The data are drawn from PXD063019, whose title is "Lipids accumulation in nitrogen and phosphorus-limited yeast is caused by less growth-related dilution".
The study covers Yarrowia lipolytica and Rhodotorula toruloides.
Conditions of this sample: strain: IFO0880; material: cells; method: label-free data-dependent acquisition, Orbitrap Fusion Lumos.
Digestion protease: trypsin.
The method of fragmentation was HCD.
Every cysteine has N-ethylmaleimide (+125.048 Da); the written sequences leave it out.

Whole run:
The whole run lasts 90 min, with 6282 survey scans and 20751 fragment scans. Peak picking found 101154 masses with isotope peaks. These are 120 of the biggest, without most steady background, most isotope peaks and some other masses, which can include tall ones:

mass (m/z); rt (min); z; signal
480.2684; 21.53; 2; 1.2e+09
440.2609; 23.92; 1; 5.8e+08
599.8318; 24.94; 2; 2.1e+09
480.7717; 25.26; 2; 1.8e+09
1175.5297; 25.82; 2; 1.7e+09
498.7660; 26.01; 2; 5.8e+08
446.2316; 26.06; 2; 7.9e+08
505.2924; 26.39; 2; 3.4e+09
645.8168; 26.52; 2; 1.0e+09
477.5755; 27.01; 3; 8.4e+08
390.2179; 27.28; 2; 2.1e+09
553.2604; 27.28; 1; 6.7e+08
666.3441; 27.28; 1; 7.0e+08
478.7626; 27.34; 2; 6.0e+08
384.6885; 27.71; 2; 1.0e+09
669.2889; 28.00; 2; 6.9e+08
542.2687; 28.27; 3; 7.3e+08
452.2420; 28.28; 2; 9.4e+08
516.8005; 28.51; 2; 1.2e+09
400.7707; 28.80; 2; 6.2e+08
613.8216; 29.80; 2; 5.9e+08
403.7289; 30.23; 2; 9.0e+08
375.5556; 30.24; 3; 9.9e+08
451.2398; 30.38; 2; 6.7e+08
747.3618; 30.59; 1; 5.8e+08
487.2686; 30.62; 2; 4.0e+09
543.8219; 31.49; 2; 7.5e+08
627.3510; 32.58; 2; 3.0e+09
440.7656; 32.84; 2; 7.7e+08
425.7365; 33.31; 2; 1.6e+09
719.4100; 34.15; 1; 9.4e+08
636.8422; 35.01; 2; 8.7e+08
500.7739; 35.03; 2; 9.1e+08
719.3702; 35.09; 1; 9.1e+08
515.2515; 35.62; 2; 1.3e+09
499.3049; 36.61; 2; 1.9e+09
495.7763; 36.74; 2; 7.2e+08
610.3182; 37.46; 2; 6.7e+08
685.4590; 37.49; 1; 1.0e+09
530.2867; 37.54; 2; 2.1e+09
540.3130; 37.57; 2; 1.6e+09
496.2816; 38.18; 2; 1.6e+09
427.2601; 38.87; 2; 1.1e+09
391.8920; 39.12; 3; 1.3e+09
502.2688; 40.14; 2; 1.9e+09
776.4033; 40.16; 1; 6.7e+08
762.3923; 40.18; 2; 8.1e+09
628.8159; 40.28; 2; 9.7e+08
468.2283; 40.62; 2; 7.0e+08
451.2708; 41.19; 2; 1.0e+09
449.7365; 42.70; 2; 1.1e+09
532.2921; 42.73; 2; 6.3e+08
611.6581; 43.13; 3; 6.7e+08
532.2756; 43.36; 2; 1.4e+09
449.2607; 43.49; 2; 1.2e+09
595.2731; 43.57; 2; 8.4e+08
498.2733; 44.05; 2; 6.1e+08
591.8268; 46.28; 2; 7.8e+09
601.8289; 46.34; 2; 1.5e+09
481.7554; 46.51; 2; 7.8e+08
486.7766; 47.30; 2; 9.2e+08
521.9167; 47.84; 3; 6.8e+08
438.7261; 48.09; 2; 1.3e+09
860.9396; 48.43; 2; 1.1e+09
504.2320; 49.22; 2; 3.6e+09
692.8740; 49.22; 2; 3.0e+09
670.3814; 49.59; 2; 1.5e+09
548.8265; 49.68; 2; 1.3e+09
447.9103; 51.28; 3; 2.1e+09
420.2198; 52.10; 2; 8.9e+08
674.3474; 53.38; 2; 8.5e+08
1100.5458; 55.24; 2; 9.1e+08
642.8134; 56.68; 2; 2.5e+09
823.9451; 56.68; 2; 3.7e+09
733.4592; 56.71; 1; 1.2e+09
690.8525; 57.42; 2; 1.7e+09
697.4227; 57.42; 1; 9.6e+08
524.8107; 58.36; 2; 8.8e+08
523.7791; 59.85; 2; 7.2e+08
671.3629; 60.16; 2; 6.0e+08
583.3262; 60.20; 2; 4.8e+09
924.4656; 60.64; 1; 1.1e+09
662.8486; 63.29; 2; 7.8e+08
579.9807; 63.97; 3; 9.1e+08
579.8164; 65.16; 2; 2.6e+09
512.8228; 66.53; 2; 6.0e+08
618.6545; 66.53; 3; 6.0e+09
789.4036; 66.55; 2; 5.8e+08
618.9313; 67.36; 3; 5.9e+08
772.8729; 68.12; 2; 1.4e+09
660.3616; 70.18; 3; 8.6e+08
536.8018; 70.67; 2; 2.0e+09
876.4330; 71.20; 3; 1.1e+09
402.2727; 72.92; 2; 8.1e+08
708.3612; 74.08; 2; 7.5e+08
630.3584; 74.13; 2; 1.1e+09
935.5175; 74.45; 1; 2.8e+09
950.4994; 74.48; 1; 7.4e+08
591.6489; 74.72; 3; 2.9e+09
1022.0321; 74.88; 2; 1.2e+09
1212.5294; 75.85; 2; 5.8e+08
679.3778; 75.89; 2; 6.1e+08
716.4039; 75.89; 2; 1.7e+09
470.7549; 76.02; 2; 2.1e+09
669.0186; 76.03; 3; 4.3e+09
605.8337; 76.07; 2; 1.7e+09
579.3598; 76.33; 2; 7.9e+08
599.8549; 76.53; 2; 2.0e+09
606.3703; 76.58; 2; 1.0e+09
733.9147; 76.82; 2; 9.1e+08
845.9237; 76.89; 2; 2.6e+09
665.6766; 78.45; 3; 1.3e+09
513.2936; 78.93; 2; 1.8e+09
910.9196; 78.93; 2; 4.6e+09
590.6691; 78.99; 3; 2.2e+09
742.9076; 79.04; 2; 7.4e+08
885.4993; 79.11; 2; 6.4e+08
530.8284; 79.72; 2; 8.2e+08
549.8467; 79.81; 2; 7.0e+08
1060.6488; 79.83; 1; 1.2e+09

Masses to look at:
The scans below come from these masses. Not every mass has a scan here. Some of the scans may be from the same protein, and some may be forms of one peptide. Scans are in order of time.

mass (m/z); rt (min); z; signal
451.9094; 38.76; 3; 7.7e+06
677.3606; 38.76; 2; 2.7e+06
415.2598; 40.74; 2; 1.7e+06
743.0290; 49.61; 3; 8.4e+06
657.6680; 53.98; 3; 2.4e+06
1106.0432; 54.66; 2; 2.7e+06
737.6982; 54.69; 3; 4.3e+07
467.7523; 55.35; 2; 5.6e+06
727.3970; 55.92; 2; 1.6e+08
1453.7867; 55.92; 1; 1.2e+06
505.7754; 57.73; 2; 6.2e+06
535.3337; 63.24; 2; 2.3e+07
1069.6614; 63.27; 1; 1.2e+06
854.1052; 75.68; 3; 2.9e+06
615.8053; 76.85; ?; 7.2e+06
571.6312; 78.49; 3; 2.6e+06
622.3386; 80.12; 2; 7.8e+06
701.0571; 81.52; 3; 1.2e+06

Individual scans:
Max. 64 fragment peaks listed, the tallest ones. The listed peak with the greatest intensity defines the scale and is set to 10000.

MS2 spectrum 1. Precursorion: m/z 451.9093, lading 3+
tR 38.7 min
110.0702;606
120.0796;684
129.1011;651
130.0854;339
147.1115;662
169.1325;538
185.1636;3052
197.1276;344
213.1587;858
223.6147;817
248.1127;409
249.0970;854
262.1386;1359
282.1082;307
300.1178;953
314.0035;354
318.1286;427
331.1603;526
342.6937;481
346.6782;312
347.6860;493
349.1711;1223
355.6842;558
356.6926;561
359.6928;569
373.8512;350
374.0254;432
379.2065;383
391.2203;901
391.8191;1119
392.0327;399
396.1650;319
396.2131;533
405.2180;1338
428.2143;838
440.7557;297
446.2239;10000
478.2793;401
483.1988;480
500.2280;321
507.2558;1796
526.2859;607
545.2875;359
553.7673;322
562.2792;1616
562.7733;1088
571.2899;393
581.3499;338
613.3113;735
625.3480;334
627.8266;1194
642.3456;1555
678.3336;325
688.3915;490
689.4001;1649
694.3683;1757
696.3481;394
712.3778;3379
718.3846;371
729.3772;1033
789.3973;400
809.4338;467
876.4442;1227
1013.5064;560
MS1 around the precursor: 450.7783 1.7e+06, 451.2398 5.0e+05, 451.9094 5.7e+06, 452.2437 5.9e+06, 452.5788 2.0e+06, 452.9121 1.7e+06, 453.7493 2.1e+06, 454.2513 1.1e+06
Proposed peptide: VLQHFSPVPSDK (high)
From: RHTO0S03e05490g1_1 (RHTO0S_03e05490g, A0A061AS41)
Matched peaks:
| m/z | ion |
|---|---|
| 147.1115 | y1 |
| 262.1386 | y2 |
| 349.1711 | y3 |
| 446.2239 | y4 |
| 223.6147 | y4(2+) |
| 545.2875 | y5 |
| 642.3456 | y6 |
| 729.3772 | y7 |
| 876.4442 | y8 |
| 1013.5064 | y9 |
| 507.2558 | y9(2+) |
| 571.2899 | y10(2+) |
| 627.8266 | y11(2+) |
| 213.1587 | b2 |
| 478.2793 | b4 |
| 625.3480 | b5 |
| 712.3778 | b6 |
| 356.6926 | b6(2+) |
| 809.4338 | b7 |
| 405.2180 | b7(2+) |
| 129.1011 | y1-H2O |
| 130.0854 | y1-NH3 |
| 331.1603 | y3-H2O |
| 428.2143 | y4-H2O |
| 562.2792 | y10-H2O(2+) |
| 562.7733 | y10-NH3(2+) |
| 694.3683 | b6-H2O |
| 347.6860 | b6-H2O(2+) |
| 396.2131 | b7-H2O(2+) |
| 185.1636 | a2 |
| 169.1325 | int. PV-CO |
| 197.1276 | int. PV |
| 282.1082 | int. PSD-H2O |
| 300.1178 | int. PSD |
| 379.2065 | int. LQH |
| 500.2280 | int. QHFS |
| 110.0702 | H immonium |
| 120.0796 | F immonium |

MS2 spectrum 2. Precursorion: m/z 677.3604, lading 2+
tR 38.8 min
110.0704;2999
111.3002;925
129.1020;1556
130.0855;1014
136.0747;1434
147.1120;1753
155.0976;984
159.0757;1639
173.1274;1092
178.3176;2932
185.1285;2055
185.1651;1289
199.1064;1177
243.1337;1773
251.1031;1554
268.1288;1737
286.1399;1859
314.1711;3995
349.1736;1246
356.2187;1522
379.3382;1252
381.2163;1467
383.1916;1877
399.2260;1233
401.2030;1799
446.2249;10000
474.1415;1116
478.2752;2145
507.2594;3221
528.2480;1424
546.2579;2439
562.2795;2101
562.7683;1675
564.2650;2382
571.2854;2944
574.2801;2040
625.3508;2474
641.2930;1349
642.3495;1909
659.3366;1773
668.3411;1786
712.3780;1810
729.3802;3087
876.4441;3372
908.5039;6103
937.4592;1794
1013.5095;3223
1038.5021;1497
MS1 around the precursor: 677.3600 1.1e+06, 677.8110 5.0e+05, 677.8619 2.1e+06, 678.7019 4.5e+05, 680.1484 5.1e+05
The same neutral mass as scan 1, in a different charge state and at about the same time. Shared peaks include scan 1's y3, y4, y6, y7, y8, y9, y9(2+) and y10(2+).
Proposed peptide: VLQHFSPVPSDK (high)
From: RHTO0S03e05490g1_1 (RHTO0S_03e05490g, A0A061AS41)
Matched peaks:
| m/z | ion |
|---|---|
| 147.1120 | y1 |
| 349.1736 | y3 |
| 446.2249 | y4 |
| 642.3495 | y6 |
| 729.3802 | y7 |
| 876.4441 | y8 |
| 1013.5095 | y9 |
| 507.2594 | y9(2+) |
| 571.2854 | y10(2+) |
| 478.2752 | b4 |
| 625.3508 | b5 |
| 712.3780 | b6 |
| 908.5039 | b8 |
| 129.1020 | y1-H2O |
| 130.0855 | y1-NH3 |
| 562.2795 | y10-H2O(2+) |
| 562.7683 | y10-NH3(2+) |
| 185.1651 | a2 |
| 381.2163 | int. SPVP |
| 110.0704 | H immonium |

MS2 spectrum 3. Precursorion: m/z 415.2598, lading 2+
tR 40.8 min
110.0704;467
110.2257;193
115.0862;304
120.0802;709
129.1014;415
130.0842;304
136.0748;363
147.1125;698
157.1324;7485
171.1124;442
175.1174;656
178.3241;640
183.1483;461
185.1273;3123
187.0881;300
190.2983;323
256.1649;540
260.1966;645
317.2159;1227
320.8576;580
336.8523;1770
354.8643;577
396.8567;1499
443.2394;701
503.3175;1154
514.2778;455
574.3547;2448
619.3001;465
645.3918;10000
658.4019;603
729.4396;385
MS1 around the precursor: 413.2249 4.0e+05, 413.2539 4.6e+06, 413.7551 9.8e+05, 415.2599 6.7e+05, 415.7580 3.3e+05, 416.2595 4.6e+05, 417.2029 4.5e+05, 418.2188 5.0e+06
Proposed peptide: ALAASVGLK (fairly high)
From: proline--tRNA ligase (RHTO0S_13e01662g, A0A061BIG2)
Matched peaks:
| m/z | ion |
|---|---|
| 147.1125 | y1 |
| 260.1966 | y2 |
| 317.2159 | y3 |
| 503.3175 | y5 |
| 574.3547 | y6 |
| 645.3918 | y7 |
| 185.1273 | b2 |
| 256.1649 | b3 |
| 129.1014 | y1-H2O |
| 130.0842 | y1-NH3 |
| 157.1324 | a2 |
| 171.1124 | int. GL |

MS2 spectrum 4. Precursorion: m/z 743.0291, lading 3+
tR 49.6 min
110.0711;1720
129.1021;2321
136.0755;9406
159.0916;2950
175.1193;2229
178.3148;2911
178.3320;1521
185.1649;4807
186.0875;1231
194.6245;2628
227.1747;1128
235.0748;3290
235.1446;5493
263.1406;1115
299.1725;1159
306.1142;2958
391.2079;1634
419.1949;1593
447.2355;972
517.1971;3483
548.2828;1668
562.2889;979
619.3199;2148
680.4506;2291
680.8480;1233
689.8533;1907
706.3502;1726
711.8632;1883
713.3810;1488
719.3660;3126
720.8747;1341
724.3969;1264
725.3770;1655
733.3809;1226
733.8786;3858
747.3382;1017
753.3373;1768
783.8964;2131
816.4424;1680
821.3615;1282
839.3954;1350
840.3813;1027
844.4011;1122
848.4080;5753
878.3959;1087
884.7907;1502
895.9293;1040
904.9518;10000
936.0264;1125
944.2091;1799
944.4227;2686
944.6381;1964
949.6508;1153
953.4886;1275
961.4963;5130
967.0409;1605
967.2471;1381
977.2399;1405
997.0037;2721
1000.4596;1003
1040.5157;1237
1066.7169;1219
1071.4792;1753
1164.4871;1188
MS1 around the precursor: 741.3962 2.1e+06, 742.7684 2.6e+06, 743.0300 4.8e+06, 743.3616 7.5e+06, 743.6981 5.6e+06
Proposed peptide: M(ox)SAILEEGQGLEHGAAGATVNR (fairly high)
From: Protein arginine N-methyltransferase (FGENESH: predicted gene_1.567, A0A0K3CC19)
Matched peaks:
| m/z | ion |
|---|---|
| 175.1193 | y1 |
| 816.4424 | y9 |
| 953.4886 | y10 |
| 719.3660 | y15(2+) |
| 783.8964 | y16(2+) |
| 848.4080 | y17(2+) |
| 904.9518 | y18(2+) |
| 961.4963 | y19(2+) |
| 997.0037 | y20(2+) |
| 1040.5157 | y21(2+) |
| 235.0748 | b2 |
| 306.1142 | b3 |
| 419.1949 | b4 |
| 839.3954 | y17-H2O(2+) |
| 895.9293 | y18-H2O(2+) |
| 299.1725 | int. QGL |
| 110.0711 | H immonium |

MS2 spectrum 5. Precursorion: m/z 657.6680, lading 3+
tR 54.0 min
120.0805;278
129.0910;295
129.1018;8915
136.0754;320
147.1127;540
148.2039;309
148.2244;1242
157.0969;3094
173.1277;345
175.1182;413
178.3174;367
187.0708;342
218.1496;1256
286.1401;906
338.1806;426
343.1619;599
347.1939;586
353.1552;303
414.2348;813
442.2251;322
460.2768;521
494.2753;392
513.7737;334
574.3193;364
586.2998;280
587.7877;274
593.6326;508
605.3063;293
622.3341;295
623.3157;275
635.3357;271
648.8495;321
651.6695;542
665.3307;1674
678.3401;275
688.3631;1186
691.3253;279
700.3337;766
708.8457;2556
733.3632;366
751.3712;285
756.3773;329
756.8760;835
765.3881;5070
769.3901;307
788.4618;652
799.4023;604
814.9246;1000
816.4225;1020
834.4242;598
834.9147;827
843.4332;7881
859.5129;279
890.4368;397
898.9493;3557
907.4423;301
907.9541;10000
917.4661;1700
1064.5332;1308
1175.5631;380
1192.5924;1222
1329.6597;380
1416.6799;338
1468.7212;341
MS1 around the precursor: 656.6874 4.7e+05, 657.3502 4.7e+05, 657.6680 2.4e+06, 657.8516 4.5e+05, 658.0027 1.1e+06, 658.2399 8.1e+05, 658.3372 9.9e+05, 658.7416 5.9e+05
Proposed peptide: GVEGVLSHQFTQNNLEAK (high)
From: RHTO0S03e05490g1_1 (RHTO0S_03e05490g, A0A061AS41)
Matched peaks:
| m/z | ion |
|---|---|
| 147.1127 | y1 |
| 218.1496 | y2 |
| 347.1939 | y3 |
| 460.2768 | y4 |
| 574.3193 | y5 |
| 688.3631 | y6 |
| 816.4225 | y7 |
| 917.4661 | y8 |
| 1064.5332 | y9 |
| 1192.5924 | y10 |
| 1329.6597 | y11 |
| 665.3307 | y11(2+) |
| 1416.6799 | y12 |
| 708.8457 | y12(2+) |
| 765.3881 | y13(2+) |
| 814.9246 | y14(2+) |
| 843.4332 | y15(2+) |
| 907.9541 | y16(2+) |
| 157.0969 | b2 |
| 286.1401 | b3 |
| 343.1619 | b4 |
| 442.2251 | b5 |
| 799.4023 | y7-NH3 |
| 1175.5631 | y10-NH3 |
| 587.7877 | y10-H2O(2+) |
| 700.3337 | y12-NH3(2+) |
| 756.8760 | y13-NH3(2+) |
| 834.4242 | y15-H2O(2+) |
| 834.9147 | y15-NH3(2+) |
| 898.9493 | y16-H2O(2+) |
| 890.4368 | b9-NH3 |
| 129.1018 | a2 |
| 414.2348 | a5 |
| 651.6695 | p-H2O(3+) |
| 187.0708 | int. EG |
| 338.1806 | int. LSH |
| 353.1552 | int. SHQ |
| 120.0805 | F immonium |

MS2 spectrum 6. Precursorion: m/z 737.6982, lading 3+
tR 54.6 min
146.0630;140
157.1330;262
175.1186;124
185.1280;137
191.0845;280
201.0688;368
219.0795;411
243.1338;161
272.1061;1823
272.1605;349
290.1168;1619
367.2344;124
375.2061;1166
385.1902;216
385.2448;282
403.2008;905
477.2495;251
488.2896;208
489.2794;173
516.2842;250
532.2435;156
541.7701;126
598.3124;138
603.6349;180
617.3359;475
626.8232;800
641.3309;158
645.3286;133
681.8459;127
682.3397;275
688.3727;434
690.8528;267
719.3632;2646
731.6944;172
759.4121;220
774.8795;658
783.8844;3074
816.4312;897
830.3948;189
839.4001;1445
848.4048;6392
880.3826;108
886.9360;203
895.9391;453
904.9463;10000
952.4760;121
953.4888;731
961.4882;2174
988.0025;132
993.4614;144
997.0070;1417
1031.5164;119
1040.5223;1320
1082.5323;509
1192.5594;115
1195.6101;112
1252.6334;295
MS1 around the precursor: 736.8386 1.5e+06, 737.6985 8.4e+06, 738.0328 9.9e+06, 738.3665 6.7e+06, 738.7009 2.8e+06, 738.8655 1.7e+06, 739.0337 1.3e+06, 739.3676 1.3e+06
Relative to scan 4, the neutral mass is about 15.99 Da lighter. Recurring here: scan 4's y10, y15(2+), y16(2+), y17(2+), y18(2+), y19(2+), y20(2+) and y21(2+). Moved by the same mass: that scan's b2 to 219.0795, b3 to 290.1168, b4 to 403.2008.
Proposed peptide: MSAILEEGQGLEHGAAGATVNR (high)
From: Protein arginine N-methyltransferase (FGENESH: predicted gene_1.567, A0A0K3CC19)
Matched peaks:
| m/z | ion |
|---|---|
| 175.1186 | y1 |
| 489.2794 | y4 |
| 617.3359 | y6 |
| 688.3727 | y7 |
| 759.4121 | y8 |
| 816.4312 | y9 |
| 953.4888 | y10 |
| 477.2495 | y10(2+) |
| 1082.5323 | y11 |
| 541.7701 | y11(2+) |
| 1195.6101 | y12 |
| 598.3124 | y12(2+) |
| 1252.6334 | y13 |
| 626.8232 | y13(2+) |
| 690.8528 | y14(2+) |
| 719.3632 | y15(2+) |
| 783.8844 | y16(2+) |
| 848.4048 | y17(2+) |
| 904.9463 | y18(2+) |
| 961.4882 | y19(2+) |
| 641.3309 | y19(3+) |
| 997.0070 | y20(2+) |
| 1040.5223 | y21(2+) |
| 219.0795 | b2 |
| 290.1168 | b3 |
| 403.2008 | b4 |
| 516.2842 | b5 |
| 645.3286 | b6 |
| 681.8459 | y14-H2O(2+) |
| 682.3397 | y14-NH3(2+) |
| 774.8795 | y16-H2O(2+) |
| 839.4001 | y17-H2O(2+) |
| 895.9391 | y18-H2O(2+) |
| 952.4760 | y19-H2O(2+) |
| 988.0025 | y20-H2O(2+) |
| 1031.5164 | y21-H2O(2+) |
| 201.0688 | b2-H2O |
| 272.1061 | b3-H2O |
| 385.1902 | b4-H2O |
| 191.0845 | a2 |
| 375.2061 | a4 |
| 488.2896 | a5 |
| 731.6944 | p-H2O(3+) |
| 157.1330 | int. AI-CO |
| 185.1280 | int. AI |
| 243.1338 | int. LE |
| 272.1605 | int. SAI |
| 385.2448 | int. SAIL |

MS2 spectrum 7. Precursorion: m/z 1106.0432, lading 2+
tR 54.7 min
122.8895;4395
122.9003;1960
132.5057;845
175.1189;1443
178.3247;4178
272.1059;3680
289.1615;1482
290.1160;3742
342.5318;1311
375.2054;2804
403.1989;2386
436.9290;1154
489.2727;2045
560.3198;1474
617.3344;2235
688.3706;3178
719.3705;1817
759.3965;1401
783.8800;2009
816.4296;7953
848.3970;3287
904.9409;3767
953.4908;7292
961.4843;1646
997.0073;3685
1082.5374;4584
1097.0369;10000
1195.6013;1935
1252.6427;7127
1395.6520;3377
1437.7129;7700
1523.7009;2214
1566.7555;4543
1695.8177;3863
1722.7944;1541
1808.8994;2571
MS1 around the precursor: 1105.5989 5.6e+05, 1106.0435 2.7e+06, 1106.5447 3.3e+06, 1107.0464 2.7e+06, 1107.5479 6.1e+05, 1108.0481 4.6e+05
The same neutral mass as scan 6, at another charge and at about the same time. Shared peaks include that scan's y12, y13, y15(2+), y16(2+), y17(2+), y18(2+), y19(2+) and y20(2+).
Proposed peptide: MSAILEEGQGLEHGAAGATVNR (high)
From: Protein arginine N-methyltransferase (FGENESH: predicted gene_1.567, A0A0K3CC19)
Matched peaks:
| m/z | ion |
|---|---|
| 175.1189 | y1 |
| 289.1615 | y2 |
| 489.2727 | y4 |
| 560.3198 | y5 |
| 617.3344 | y6 |
| 688.3706 | y7 |
| 759.3965 | y8 |
| 816.4296 | y9 |
| 953.4908 | y10 |
| 1082.5374 | y11 |
| 1195.6013 | y12 |
| 1252.6427 | y13 |
| 1437.7129 | y15 |
| 719.3705 | y15(2+) |
| 1566.7555 | y16 |
| 783.8800 | y16(2+) |
| 1695.8177 | y17 |
| 848.3970 | y17(2+) |
| 1808.8994 | y18 |
| 904.9409 | y18(2+) |
| 961.4843 | y19(2+) |
| 997.0073 | y20(2+) |
| 290.1160 | b3 |
| 403.1989 | b4 |
| 1395.6520 | b13 |
| 1523.7009 | b15 |
| 1722.7944 | b18 |
| 272.1059 | b3-H2O |
| 375.2054 | a4 |
| 1097.0369 | p-H2O(2+) |

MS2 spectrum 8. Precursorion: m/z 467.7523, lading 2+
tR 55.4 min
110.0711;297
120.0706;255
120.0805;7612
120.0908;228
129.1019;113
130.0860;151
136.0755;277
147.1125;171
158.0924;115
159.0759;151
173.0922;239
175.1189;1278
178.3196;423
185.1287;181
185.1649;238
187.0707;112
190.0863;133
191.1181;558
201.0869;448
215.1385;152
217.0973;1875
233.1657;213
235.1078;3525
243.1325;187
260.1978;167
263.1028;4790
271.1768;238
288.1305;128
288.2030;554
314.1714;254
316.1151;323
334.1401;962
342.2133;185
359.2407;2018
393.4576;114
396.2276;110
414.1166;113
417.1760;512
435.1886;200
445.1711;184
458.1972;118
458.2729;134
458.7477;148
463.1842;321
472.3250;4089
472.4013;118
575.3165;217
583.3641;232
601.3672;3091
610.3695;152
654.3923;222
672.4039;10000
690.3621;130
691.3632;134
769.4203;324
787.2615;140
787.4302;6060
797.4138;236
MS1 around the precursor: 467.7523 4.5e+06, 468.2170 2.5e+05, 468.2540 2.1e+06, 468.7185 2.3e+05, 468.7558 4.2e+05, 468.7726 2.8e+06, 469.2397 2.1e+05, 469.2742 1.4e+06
Proposed peptide: FDAELALR (high)
From: Protein arginine N-methyltransferase (FGENESH: predicted gene_1.567, A0A0K3CC19)
Matched peaks:
| m/z | ion |
|---|---|
| 175.1189 | y1 |
| 288.2030 | y2 |
| 359.2407 | y3 |
| 472.3250 | y4 |
| 601.3672 | y5 |
| 672.4039 | y6 |
| 787.4302 | y7 |
| 263.1028 | b2 |
| 334.1401 | b3 |
| 463.1842 | b4 |
| 158.0924 | y1-NH3 |
| 271.1768 | y2-NH3 |
| 342.2133 | y3-NH3 |
| 654.3923 | y6-H2O |
| 769.4203 | y7-H2O |
| 445.1711 | b4-H2O |
| 235.1078 | a2 |
| 435.1886 | a4 |
| 458.7477 | p-H2O(2+) |
| 159.0759 | int. DA-CO |
| 173.0922 | int. AE-CO |
| 185.1287 | int. LA |
| 187.0707 | int. DA |
| 201.0869 | int. AE |
| 215.1385 | int. EL-CO |
| 243.1325 | int. EL |
| 314.1714 | int. AEL |
| 316.1151 | int. DAE |
| 120.0805 | F immonium |

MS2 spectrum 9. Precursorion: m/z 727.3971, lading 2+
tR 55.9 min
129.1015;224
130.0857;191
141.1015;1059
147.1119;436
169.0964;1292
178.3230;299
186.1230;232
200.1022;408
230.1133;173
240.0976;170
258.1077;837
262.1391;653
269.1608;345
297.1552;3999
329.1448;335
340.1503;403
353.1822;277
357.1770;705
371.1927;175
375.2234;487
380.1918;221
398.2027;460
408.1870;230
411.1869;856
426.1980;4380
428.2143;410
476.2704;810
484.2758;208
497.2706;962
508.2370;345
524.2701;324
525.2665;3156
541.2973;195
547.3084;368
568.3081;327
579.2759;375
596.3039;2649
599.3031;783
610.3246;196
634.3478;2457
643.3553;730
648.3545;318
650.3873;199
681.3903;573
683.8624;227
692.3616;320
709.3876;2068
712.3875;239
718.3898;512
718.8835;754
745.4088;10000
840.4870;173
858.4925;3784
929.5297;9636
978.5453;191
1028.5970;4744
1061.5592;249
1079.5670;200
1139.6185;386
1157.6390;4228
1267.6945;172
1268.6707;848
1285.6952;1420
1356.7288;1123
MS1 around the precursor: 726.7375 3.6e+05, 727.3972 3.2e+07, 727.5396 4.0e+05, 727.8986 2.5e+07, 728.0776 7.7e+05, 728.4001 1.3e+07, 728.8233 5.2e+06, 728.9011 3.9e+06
Proposed peptide: PAQEVALPTATLDK (high)
From: RHTO0S03e05490g1_1 (RHTO0S_03e05490g, A0A061AS41)
Matched peaks:
| m/z | ion |
|---|---|
| 147.1119 | y1 |
| 262.1391 | y2 |
| 375.2234 | y3 |
| 476.2704 | y4 |
| 547.3084 | y5 |
| 648.3545 | y6 |
| 745.4088 | y7 |
| 858.4925 | y8 |
| 929.5297 | y9 |
| 1028.5970 | y10 |
| 1157.6390 | y11 |
| 1285.6952 | y12 |
| 643.3553 | y12(2+) |
| 1356.7288 | y13 |
| 169.0964 | b2 |
| 297.1552 | b3 |
| 426.1980 | b4 |
| 525.2665 | b5 |
| 596.3039 | b6 |
| 709.3876 | b7 |
| 1079.5670 | b11 |
| 129.1015 | y1-H2O |
| 130.0857 | y1-NH3 |
| 840.4870 | y8-H2O |
| 1139.6185 | y11-H2O |
| 1267.6945 | y12-H2O |
| 1268.6707 | y12-NH3 |
| 634.3478 | y12-H2O(2+) |
| 408.1870 | b4-H2O |
| 508.2370 | b5-NH3 |
| 579.2759 | b6-NH3 |
| 692.3616 | b7-NH3 |
| 1061.5592 | b11-H2O |
| 141.1015 | a2 |
| 269.1608 | a3 |
| 398.2027 | a4 |
| 497.2706 | a5 |
| 568.3081 | a6 |
| 681.3903 | a7 |
| 718.3898 | p-H2O(2+) |
| 718.8835 | p-NH3(2+) |
| 200.1022 | int. AQ |
| 230.1133 | int. QE-CO |
| 240.0976 | int. QE-H2O |
| 258.1077 | int. QE |
| 329.1448 | int. AQE |
| 357.1770 | int. QEV |
| 371.1927 | int. PTAT |
| 428.2143 | int. AQEV |
| 484.2758 | int. PTATL |
| 599.3031 | int. PTATLD |

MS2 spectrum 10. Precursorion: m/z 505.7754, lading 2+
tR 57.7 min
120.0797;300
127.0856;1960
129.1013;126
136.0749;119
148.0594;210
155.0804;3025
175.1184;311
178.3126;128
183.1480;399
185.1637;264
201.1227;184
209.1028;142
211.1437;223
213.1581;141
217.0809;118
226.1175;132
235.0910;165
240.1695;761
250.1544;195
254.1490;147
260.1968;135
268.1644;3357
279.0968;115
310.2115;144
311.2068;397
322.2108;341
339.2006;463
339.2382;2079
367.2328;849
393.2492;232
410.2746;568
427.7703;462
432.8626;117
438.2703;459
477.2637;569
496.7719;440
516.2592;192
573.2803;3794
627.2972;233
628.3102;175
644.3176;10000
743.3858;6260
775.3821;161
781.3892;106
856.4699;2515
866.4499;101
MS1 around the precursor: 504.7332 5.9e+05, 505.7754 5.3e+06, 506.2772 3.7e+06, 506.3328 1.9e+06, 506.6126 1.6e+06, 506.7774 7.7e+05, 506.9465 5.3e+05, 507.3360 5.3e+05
Proposed peptide: GPLVAGCLR (high)
From: Protein arginine N-methyltransferase (FGENESH: predicted gene_1.567, A0A0K3CC19)
Matched peaks:
| m/z | ion |
|---|---|
| 175.1184 | y1 |
| 516.2592 | y3 |
| 573.2803 | y4 |
| 644.3176 | y5 |
| 743.3858 | y6 |
| 856.4699 | y7 |
| 477.2637 | y8(2+) |
| 155.0804 | b2 |
| 268.1644 | b3 |
| 367.2328 | b4 |
| 438.2703 | b5 |
| 627.2972 | y5-NH3 |
| 250.1544 | b3-H2O |
| 127.0856 | a2 |
| 240.1695 | a3 |
| 339.2382 | a4 |
| 410.2746 | a5 |
| 496.7719 | p-H2O(2+) |
| 183.1480 | int. PL-CO |
| 185.1637 | int. LV-CO |
| 211.1437 | int. PL |
| 213.1581 | int. LV |
| 310.2115 | int. PLV |

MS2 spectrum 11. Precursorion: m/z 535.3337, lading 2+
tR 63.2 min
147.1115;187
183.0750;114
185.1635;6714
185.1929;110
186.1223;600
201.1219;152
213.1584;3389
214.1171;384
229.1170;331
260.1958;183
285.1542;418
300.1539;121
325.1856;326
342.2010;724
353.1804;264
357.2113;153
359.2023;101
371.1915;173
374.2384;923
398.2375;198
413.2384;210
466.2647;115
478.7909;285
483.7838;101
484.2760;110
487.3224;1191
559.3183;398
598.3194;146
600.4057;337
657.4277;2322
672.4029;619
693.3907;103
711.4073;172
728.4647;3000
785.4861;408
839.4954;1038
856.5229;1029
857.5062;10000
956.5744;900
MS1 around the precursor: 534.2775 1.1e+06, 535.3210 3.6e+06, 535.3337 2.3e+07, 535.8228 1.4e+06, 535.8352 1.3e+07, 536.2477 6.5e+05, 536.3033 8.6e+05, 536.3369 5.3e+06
Proposed peptide: LVEAGLINLK (high)
From: L-arabinitol 4-dehydrogenase (FGENESH: predicted gene_3.207, A0A0K3CBI3)
Matched peaks:
| m/z | ion |
|---|---|
| 147.1115 | y1 |
| 260.1958 | y2 |
| 374.2384 | y3 |
| 487.3224 | y4 |
| 600.4057 | y5 |
| 657.4277 | y6 |
| 728.4647 | y7 |
| 857.5062 | y8 |
| 956.5744 | y9 |
| 478.7909 | y9(2+) |
| 213.1584 | b2 |
| 342.2010 | b3 |
| 413.2384 | b4 |
| 357.2113 | y3-NH3 |
| 839.4954 | y8-H2O |
| 185.1635 | a2 |
| 201.1219 | int. VE-CO |
| 229.1170 | int. VE |
| 300.1539 | int. VEA |
| 371.1915 | int. EAGL |
| 398.2375 | int. GLIN |

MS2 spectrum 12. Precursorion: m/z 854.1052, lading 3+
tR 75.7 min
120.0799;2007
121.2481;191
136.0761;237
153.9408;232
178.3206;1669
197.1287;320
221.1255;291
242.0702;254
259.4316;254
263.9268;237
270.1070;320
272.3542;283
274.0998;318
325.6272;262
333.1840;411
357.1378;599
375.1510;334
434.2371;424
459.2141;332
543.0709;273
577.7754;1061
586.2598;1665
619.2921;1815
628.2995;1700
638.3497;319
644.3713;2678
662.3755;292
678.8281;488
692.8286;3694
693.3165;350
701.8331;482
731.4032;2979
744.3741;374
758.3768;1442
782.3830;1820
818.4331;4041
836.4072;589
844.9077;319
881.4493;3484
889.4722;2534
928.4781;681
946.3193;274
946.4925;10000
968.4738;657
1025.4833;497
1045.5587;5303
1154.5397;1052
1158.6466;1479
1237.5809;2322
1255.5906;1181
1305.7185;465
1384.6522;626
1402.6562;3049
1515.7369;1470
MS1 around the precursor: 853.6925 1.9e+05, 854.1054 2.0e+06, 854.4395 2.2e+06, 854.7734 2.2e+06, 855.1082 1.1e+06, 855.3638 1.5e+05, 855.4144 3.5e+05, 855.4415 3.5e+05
Proposed peptide: HIDGYPVVSGETFIVGASSPITGTR (high)
From: RHTO0S03e05490g1_1 (RHTO0S_03e05490g, A0A061AS41)
Matched peaks:
| m/z | ion |
|---|---|
| 333.1840 | y3 |
| 434.2371 | y4 |
| 644.3713 | y6 |
| 731.4032 | y7 |
| 818.4331 | y8 |
| 889.4722 | y9 |
| 946.4925 | y10 |
| 1045.5587 | y11 |
| 1158.6466 | y12 |
| 1305.7185 | y13 |
| 586.2598 | b5 |
| 782.3830 | b7 |
| 881.4493 | b8 |
| 968.4738 | b9 |
| 1154.5397 | b11 |
| 577.7754 | b11(2+) |
| 1255.5906 | b12 |
| 628.2995 | b12(2+) |
| 1402.6562 | b13 |
| 701.8331 | b13(2+) |
| 1515.7369 | b14 |
| 758.3768 | b14(2+) |
| 928.4781 | y10-H2O |
| 1237.5809 | b12-H2O |
| 619.2921 | b12-H2O(2+) |
| 1384.6522 | b13-H2O |
| 692.8286 | b13-H2O(2+) |
| 197.1287 | int. PV |
| 274.0998 | int. SGE |
| 375.1510 | int. SGET |
| 120.0799 | F immonium |
| 136.0761 | Y immonium |

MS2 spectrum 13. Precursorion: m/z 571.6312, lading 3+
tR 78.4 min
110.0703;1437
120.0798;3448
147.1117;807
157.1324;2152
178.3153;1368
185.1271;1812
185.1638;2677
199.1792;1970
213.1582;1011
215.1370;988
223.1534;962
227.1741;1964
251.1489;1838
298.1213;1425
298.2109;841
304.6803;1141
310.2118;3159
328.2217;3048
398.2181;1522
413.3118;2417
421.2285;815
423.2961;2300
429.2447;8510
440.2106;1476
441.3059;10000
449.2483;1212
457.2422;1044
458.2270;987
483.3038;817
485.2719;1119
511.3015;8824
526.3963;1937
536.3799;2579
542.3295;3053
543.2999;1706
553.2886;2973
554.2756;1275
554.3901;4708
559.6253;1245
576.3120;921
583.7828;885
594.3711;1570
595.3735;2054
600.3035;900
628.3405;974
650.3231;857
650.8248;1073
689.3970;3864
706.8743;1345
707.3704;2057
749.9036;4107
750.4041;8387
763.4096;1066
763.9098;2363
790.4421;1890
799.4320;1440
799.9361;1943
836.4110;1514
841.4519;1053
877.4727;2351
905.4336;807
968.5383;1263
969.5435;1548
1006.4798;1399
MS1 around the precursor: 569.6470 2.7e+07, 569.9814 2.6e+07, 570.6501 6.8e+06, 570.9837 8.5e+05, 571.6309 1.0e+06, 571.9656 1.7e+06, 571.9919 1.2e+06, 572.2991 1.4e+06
Proposed peptide: HIFLPCSTFIPNAK (high)
From: Protein arginine N-methyltransferase (FGENESH: predicted gene_1.567, A0A0K3CC19)
Matched peaks:
| m/z | ion |
|---|---|
| 147.1117 | y1 |
| 429.2447 | y4 |
| 542.3295 | y5 |
| 689.3970 | y6 |
| 790.4421 | y7 |
| 877.4727 | y8 |
| 251.1489 | b2 |
| 398.2181 | b3 |
| 511.3015 | b4 |
| 304.6803 | b5(2+) |
| 836.4110 | b6 |
| 905.4336 | b7-H2O |
| 1006.4798 | b8-H2O |
| 223.1534 | a2 |
| 483.3038 | a4 |
| 110.0703 | H immonium |
| 120.0798 | F immonium |

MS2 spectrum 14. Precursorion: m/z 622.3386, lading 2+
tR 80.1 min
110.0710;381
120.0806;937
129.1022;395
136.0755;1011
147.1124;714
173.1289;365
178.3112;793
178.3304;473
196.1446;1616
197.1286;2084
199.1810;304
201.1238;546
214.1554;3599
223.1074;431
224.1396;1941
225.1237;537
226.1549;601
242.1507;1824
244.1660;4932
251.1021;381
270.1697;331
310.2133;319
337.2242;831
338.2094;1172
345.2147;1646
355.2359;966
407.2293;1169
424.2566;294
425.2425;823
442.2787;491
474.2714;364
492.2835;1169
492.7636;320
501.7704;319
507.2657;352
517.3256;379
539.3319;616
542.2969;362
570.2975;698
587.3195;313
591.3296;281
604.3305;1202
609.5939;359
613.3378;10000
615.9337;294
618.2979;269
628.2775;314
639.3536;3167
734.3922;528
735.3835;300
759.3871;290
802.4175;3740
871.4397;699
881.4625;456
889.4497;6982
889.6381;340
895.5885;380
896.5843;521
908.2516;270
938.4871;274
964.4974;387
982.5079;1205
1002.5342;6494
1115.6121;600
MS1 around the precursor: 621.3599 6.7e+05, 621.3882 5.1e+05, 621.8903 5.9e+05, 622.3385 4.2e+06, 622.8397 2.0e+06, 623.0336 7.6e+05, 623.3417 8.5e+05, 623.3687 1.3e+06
Proposed peptide: QLLSYFFTPK (high)
From: proline--tRNA ligase (RHTO0S_13e01662g, A0A061BIG2)
Matched peaks:
| m/z | ion |
|---|---|
| 147.1124 | y1 |
| 244.1660 | y2 |
| 345.2147 | y3 |
| 492.2835 | y4 |
| 639.3536 | y5 |
| 802.4175 | y6 |
| 889.4497 | y7 |
| 1002.5342 | y8 |
| 501.7704 | y8(2+) |
| 1115.6121 | y9 |
| 242.1507 | b2 |
| 355.2359 | b3 |
| 129.1022 | y1-H2O |
| 226.1549 | y2-H2O |
| 474.2714 | y4-H2O |
| 871.4397 | y7-H2O |
| 492.7636 | y8-H2O(2+) |
| 224.1396 | b2-H2O |
| 225.1237 | b2-NH3 |
| 337.2242 | b3-H2O |
| 338.2094 | b3-NH3 |
| 424.2566 | b4-H2O |
| 425.2425 | b4-NH3 |
| 587.3195 | b5-H2O |
| 734.3922 | b6-H2O |
| 881.4625 | b7-H2O |
| 982.5079 | b8-H2O |
| 214.1554 | a2 |
| 613.3378 | p-H2O(2+) |
| 173.1289 | int. LS-CO |
| 201.1238 | int. LS |
| 223.1074 | int. SY-CO |
| 251.1021 | int. SY |
| 120.0806 | F immonium |
| 136.0755 | Y immonium |

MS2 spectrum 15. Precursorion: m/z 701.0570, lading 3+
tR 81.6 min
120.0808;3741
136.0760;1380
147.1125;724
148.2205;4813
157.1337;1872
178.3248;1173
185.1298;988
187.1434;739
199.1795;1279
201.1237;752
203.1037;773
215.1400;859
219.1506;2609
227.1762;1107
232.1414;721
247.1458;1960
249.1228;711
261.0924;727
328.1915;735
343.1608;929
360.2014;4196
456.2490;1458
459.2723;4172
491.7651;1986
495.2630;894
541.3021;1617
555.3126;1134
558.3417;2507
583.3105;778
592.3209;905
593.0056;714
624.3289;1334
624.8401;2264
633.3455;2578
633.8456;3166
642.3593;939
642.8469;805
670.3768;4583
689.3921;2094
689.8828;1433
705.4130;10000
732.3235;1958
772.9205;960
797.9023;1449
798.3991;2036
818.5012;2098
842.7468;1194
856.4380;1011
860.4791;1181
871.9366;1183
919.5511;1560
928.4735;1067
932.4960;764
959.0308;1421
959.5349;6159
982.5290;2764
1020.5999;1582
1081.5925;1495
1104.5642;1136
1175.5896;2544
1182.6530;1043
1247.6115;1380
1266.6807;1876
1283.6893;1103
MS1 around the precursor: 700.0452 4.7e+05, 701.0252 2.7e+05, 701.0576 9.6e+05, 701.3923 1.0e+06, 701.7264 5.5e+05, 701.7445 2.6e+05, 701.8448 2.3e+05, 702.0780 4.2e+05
Proposed peptide: ALLDRPQGMVTTIFVVGAGR (high)
From: Protein arginine N-methyltransferase (FGENESH: predicted gene_1.567, A0A0K3CC19)
Matched peaks:
| m/z | ion |
|---|---|
| 232.1414 | y2 |
| 360.2014 | y4 |
| 459.2723 | y5 |
| 558.3417 | y6 |
| 705.4130 | y7 |
| 818.5012 | y8 |
| 919.5511 | y9 |
| 1020.5999 | y10 |
| 959.0308 | y18(2+) |
| 185.1298 | b2 |
| 982.5290 | b9 |
| 491.7651 | b9(2+) |
| 1081.5925 | b10 |
| 541.3021 | b10(2+) |
| 1182.6530 | b11 |
| 1283.6893 | b12 |
| 642.3593 | b12(2+) |
| 583.3105 | b11-NH3(2+) |
| 1266.6807 | b12-NH3 |
| 633.3455 | b12-H2O(2+) |
| 633.8456 | b12-NH3(2+) |
| 689.8828 | b13-H2O(2+) |
| 157.1337 | a2 |
| 201.1237 | int. VT |
| 203.1037 | int. TT |
| 215.1400 | int. TI |
| 219.1506 | int. FV-CO |
| 227.1762 | int. LL |
| 247.1458 | int. FV |
| 120.0808 | F immonium |

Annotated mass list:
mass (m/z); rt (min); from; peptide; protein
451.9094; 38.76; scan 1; VLQHFSPVPSDK; RHTO0S03e05490g1_1 (A0A061AS41)
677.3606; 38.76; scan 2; VLQHFSPVPSDK; RHTO0S03e05490g1_1 (A0A061AS41)
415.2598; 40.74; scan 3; ALAASVGLK; proline--tRNA ligase (A0A061BIG2)
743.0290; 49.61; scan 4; M(ox)SAILEEGQGLEHGAAGATVNR; Protein arginine N-methyltransferase (A0A0K3CC19)
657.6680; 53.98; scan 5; GVEGVLSHQFTQNNLEAK; RHTO0S03e05490g1_1 (A0A061AS41)
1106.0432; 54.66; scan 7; MSAILEEGQGLEHGAAGATVNR; Protein arginine N-methyltransferase (A0A0K3CC19)
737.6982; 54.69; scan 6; MSAILEEGQGLEHGAAGATVNR; Protein arginine N-methyltransferase (A0A0K3CC19)
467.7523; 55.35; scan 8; FDAELALR; Protein arginine N-methyltransferase (A0A0K3CC19)
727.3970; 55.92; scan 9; PAQEVALPTATLDK; RHTO0S03e05490g1_1 (A0A061AS41)
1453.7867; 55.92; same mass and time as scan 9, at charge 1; PAQEVALPTATLDK; RHTO0S03e05490g1_1 (A0A061AS41)
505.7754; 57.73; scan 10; GPLVAGCLR; Protein arginine N-methyltransferase (A0A0K3CC19)
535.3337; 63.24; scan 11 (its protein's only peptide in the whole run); LVEAGLINLK; L-arabinitol 4-dehydrogenase (A0A0K3CBI3) (rests on one peptide)
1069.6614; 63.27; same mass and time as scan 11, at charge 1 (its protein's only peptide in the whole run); LVEAGLINLK; L-arabinitol 4-dehydrogenase (A0A0K3CBI3) (rests on one peptide)
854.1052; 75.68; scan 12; HIDGYPVVSGETFIVGASSPITGTR; RHTO0S03e05490g1_1 (A0A061AS41)
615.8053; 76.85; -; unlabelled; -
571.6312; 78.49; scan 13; HIFLPCSTFIPNAK; Protein arginine N-methyltransferase (A0A0K3CC19)
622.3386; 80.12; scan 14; QLLSYFFTPK; proline--tRNA ligase (A0A061BIG2)
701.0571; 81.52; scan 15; ALLDRPQGMVTTIFVVGAGR; Protein arginine N-methyltransferase (A0A0K3CC19)

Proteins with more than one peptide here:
- Scans 1, 2, 5, 9 and 12: 4 peptides of RHTO0S03e05490g1_1 (RHTO0S_03e05490g, A0A061AS41). These scans cover residues 8-21, 86-97, 117-141 and 186-203 of its 383 residues.
- Scans 3 and 14: 2 peptides of proline--tRNA ligase (RHTO0S_13e01662g, A0A061BIG2). These scans cover residues 28-37 and 68-76 of its 711 residues.
- Scans 4, 6, 7, 8, 10, 13 and 15: 5 peptides of Protein arginine N-methyltransferase (FGENESH: predicted gene_1.567, A0A0K3CC19). These scans cover residues 185-192, 316-329, 434-462 and 795-816 of its 836 residues.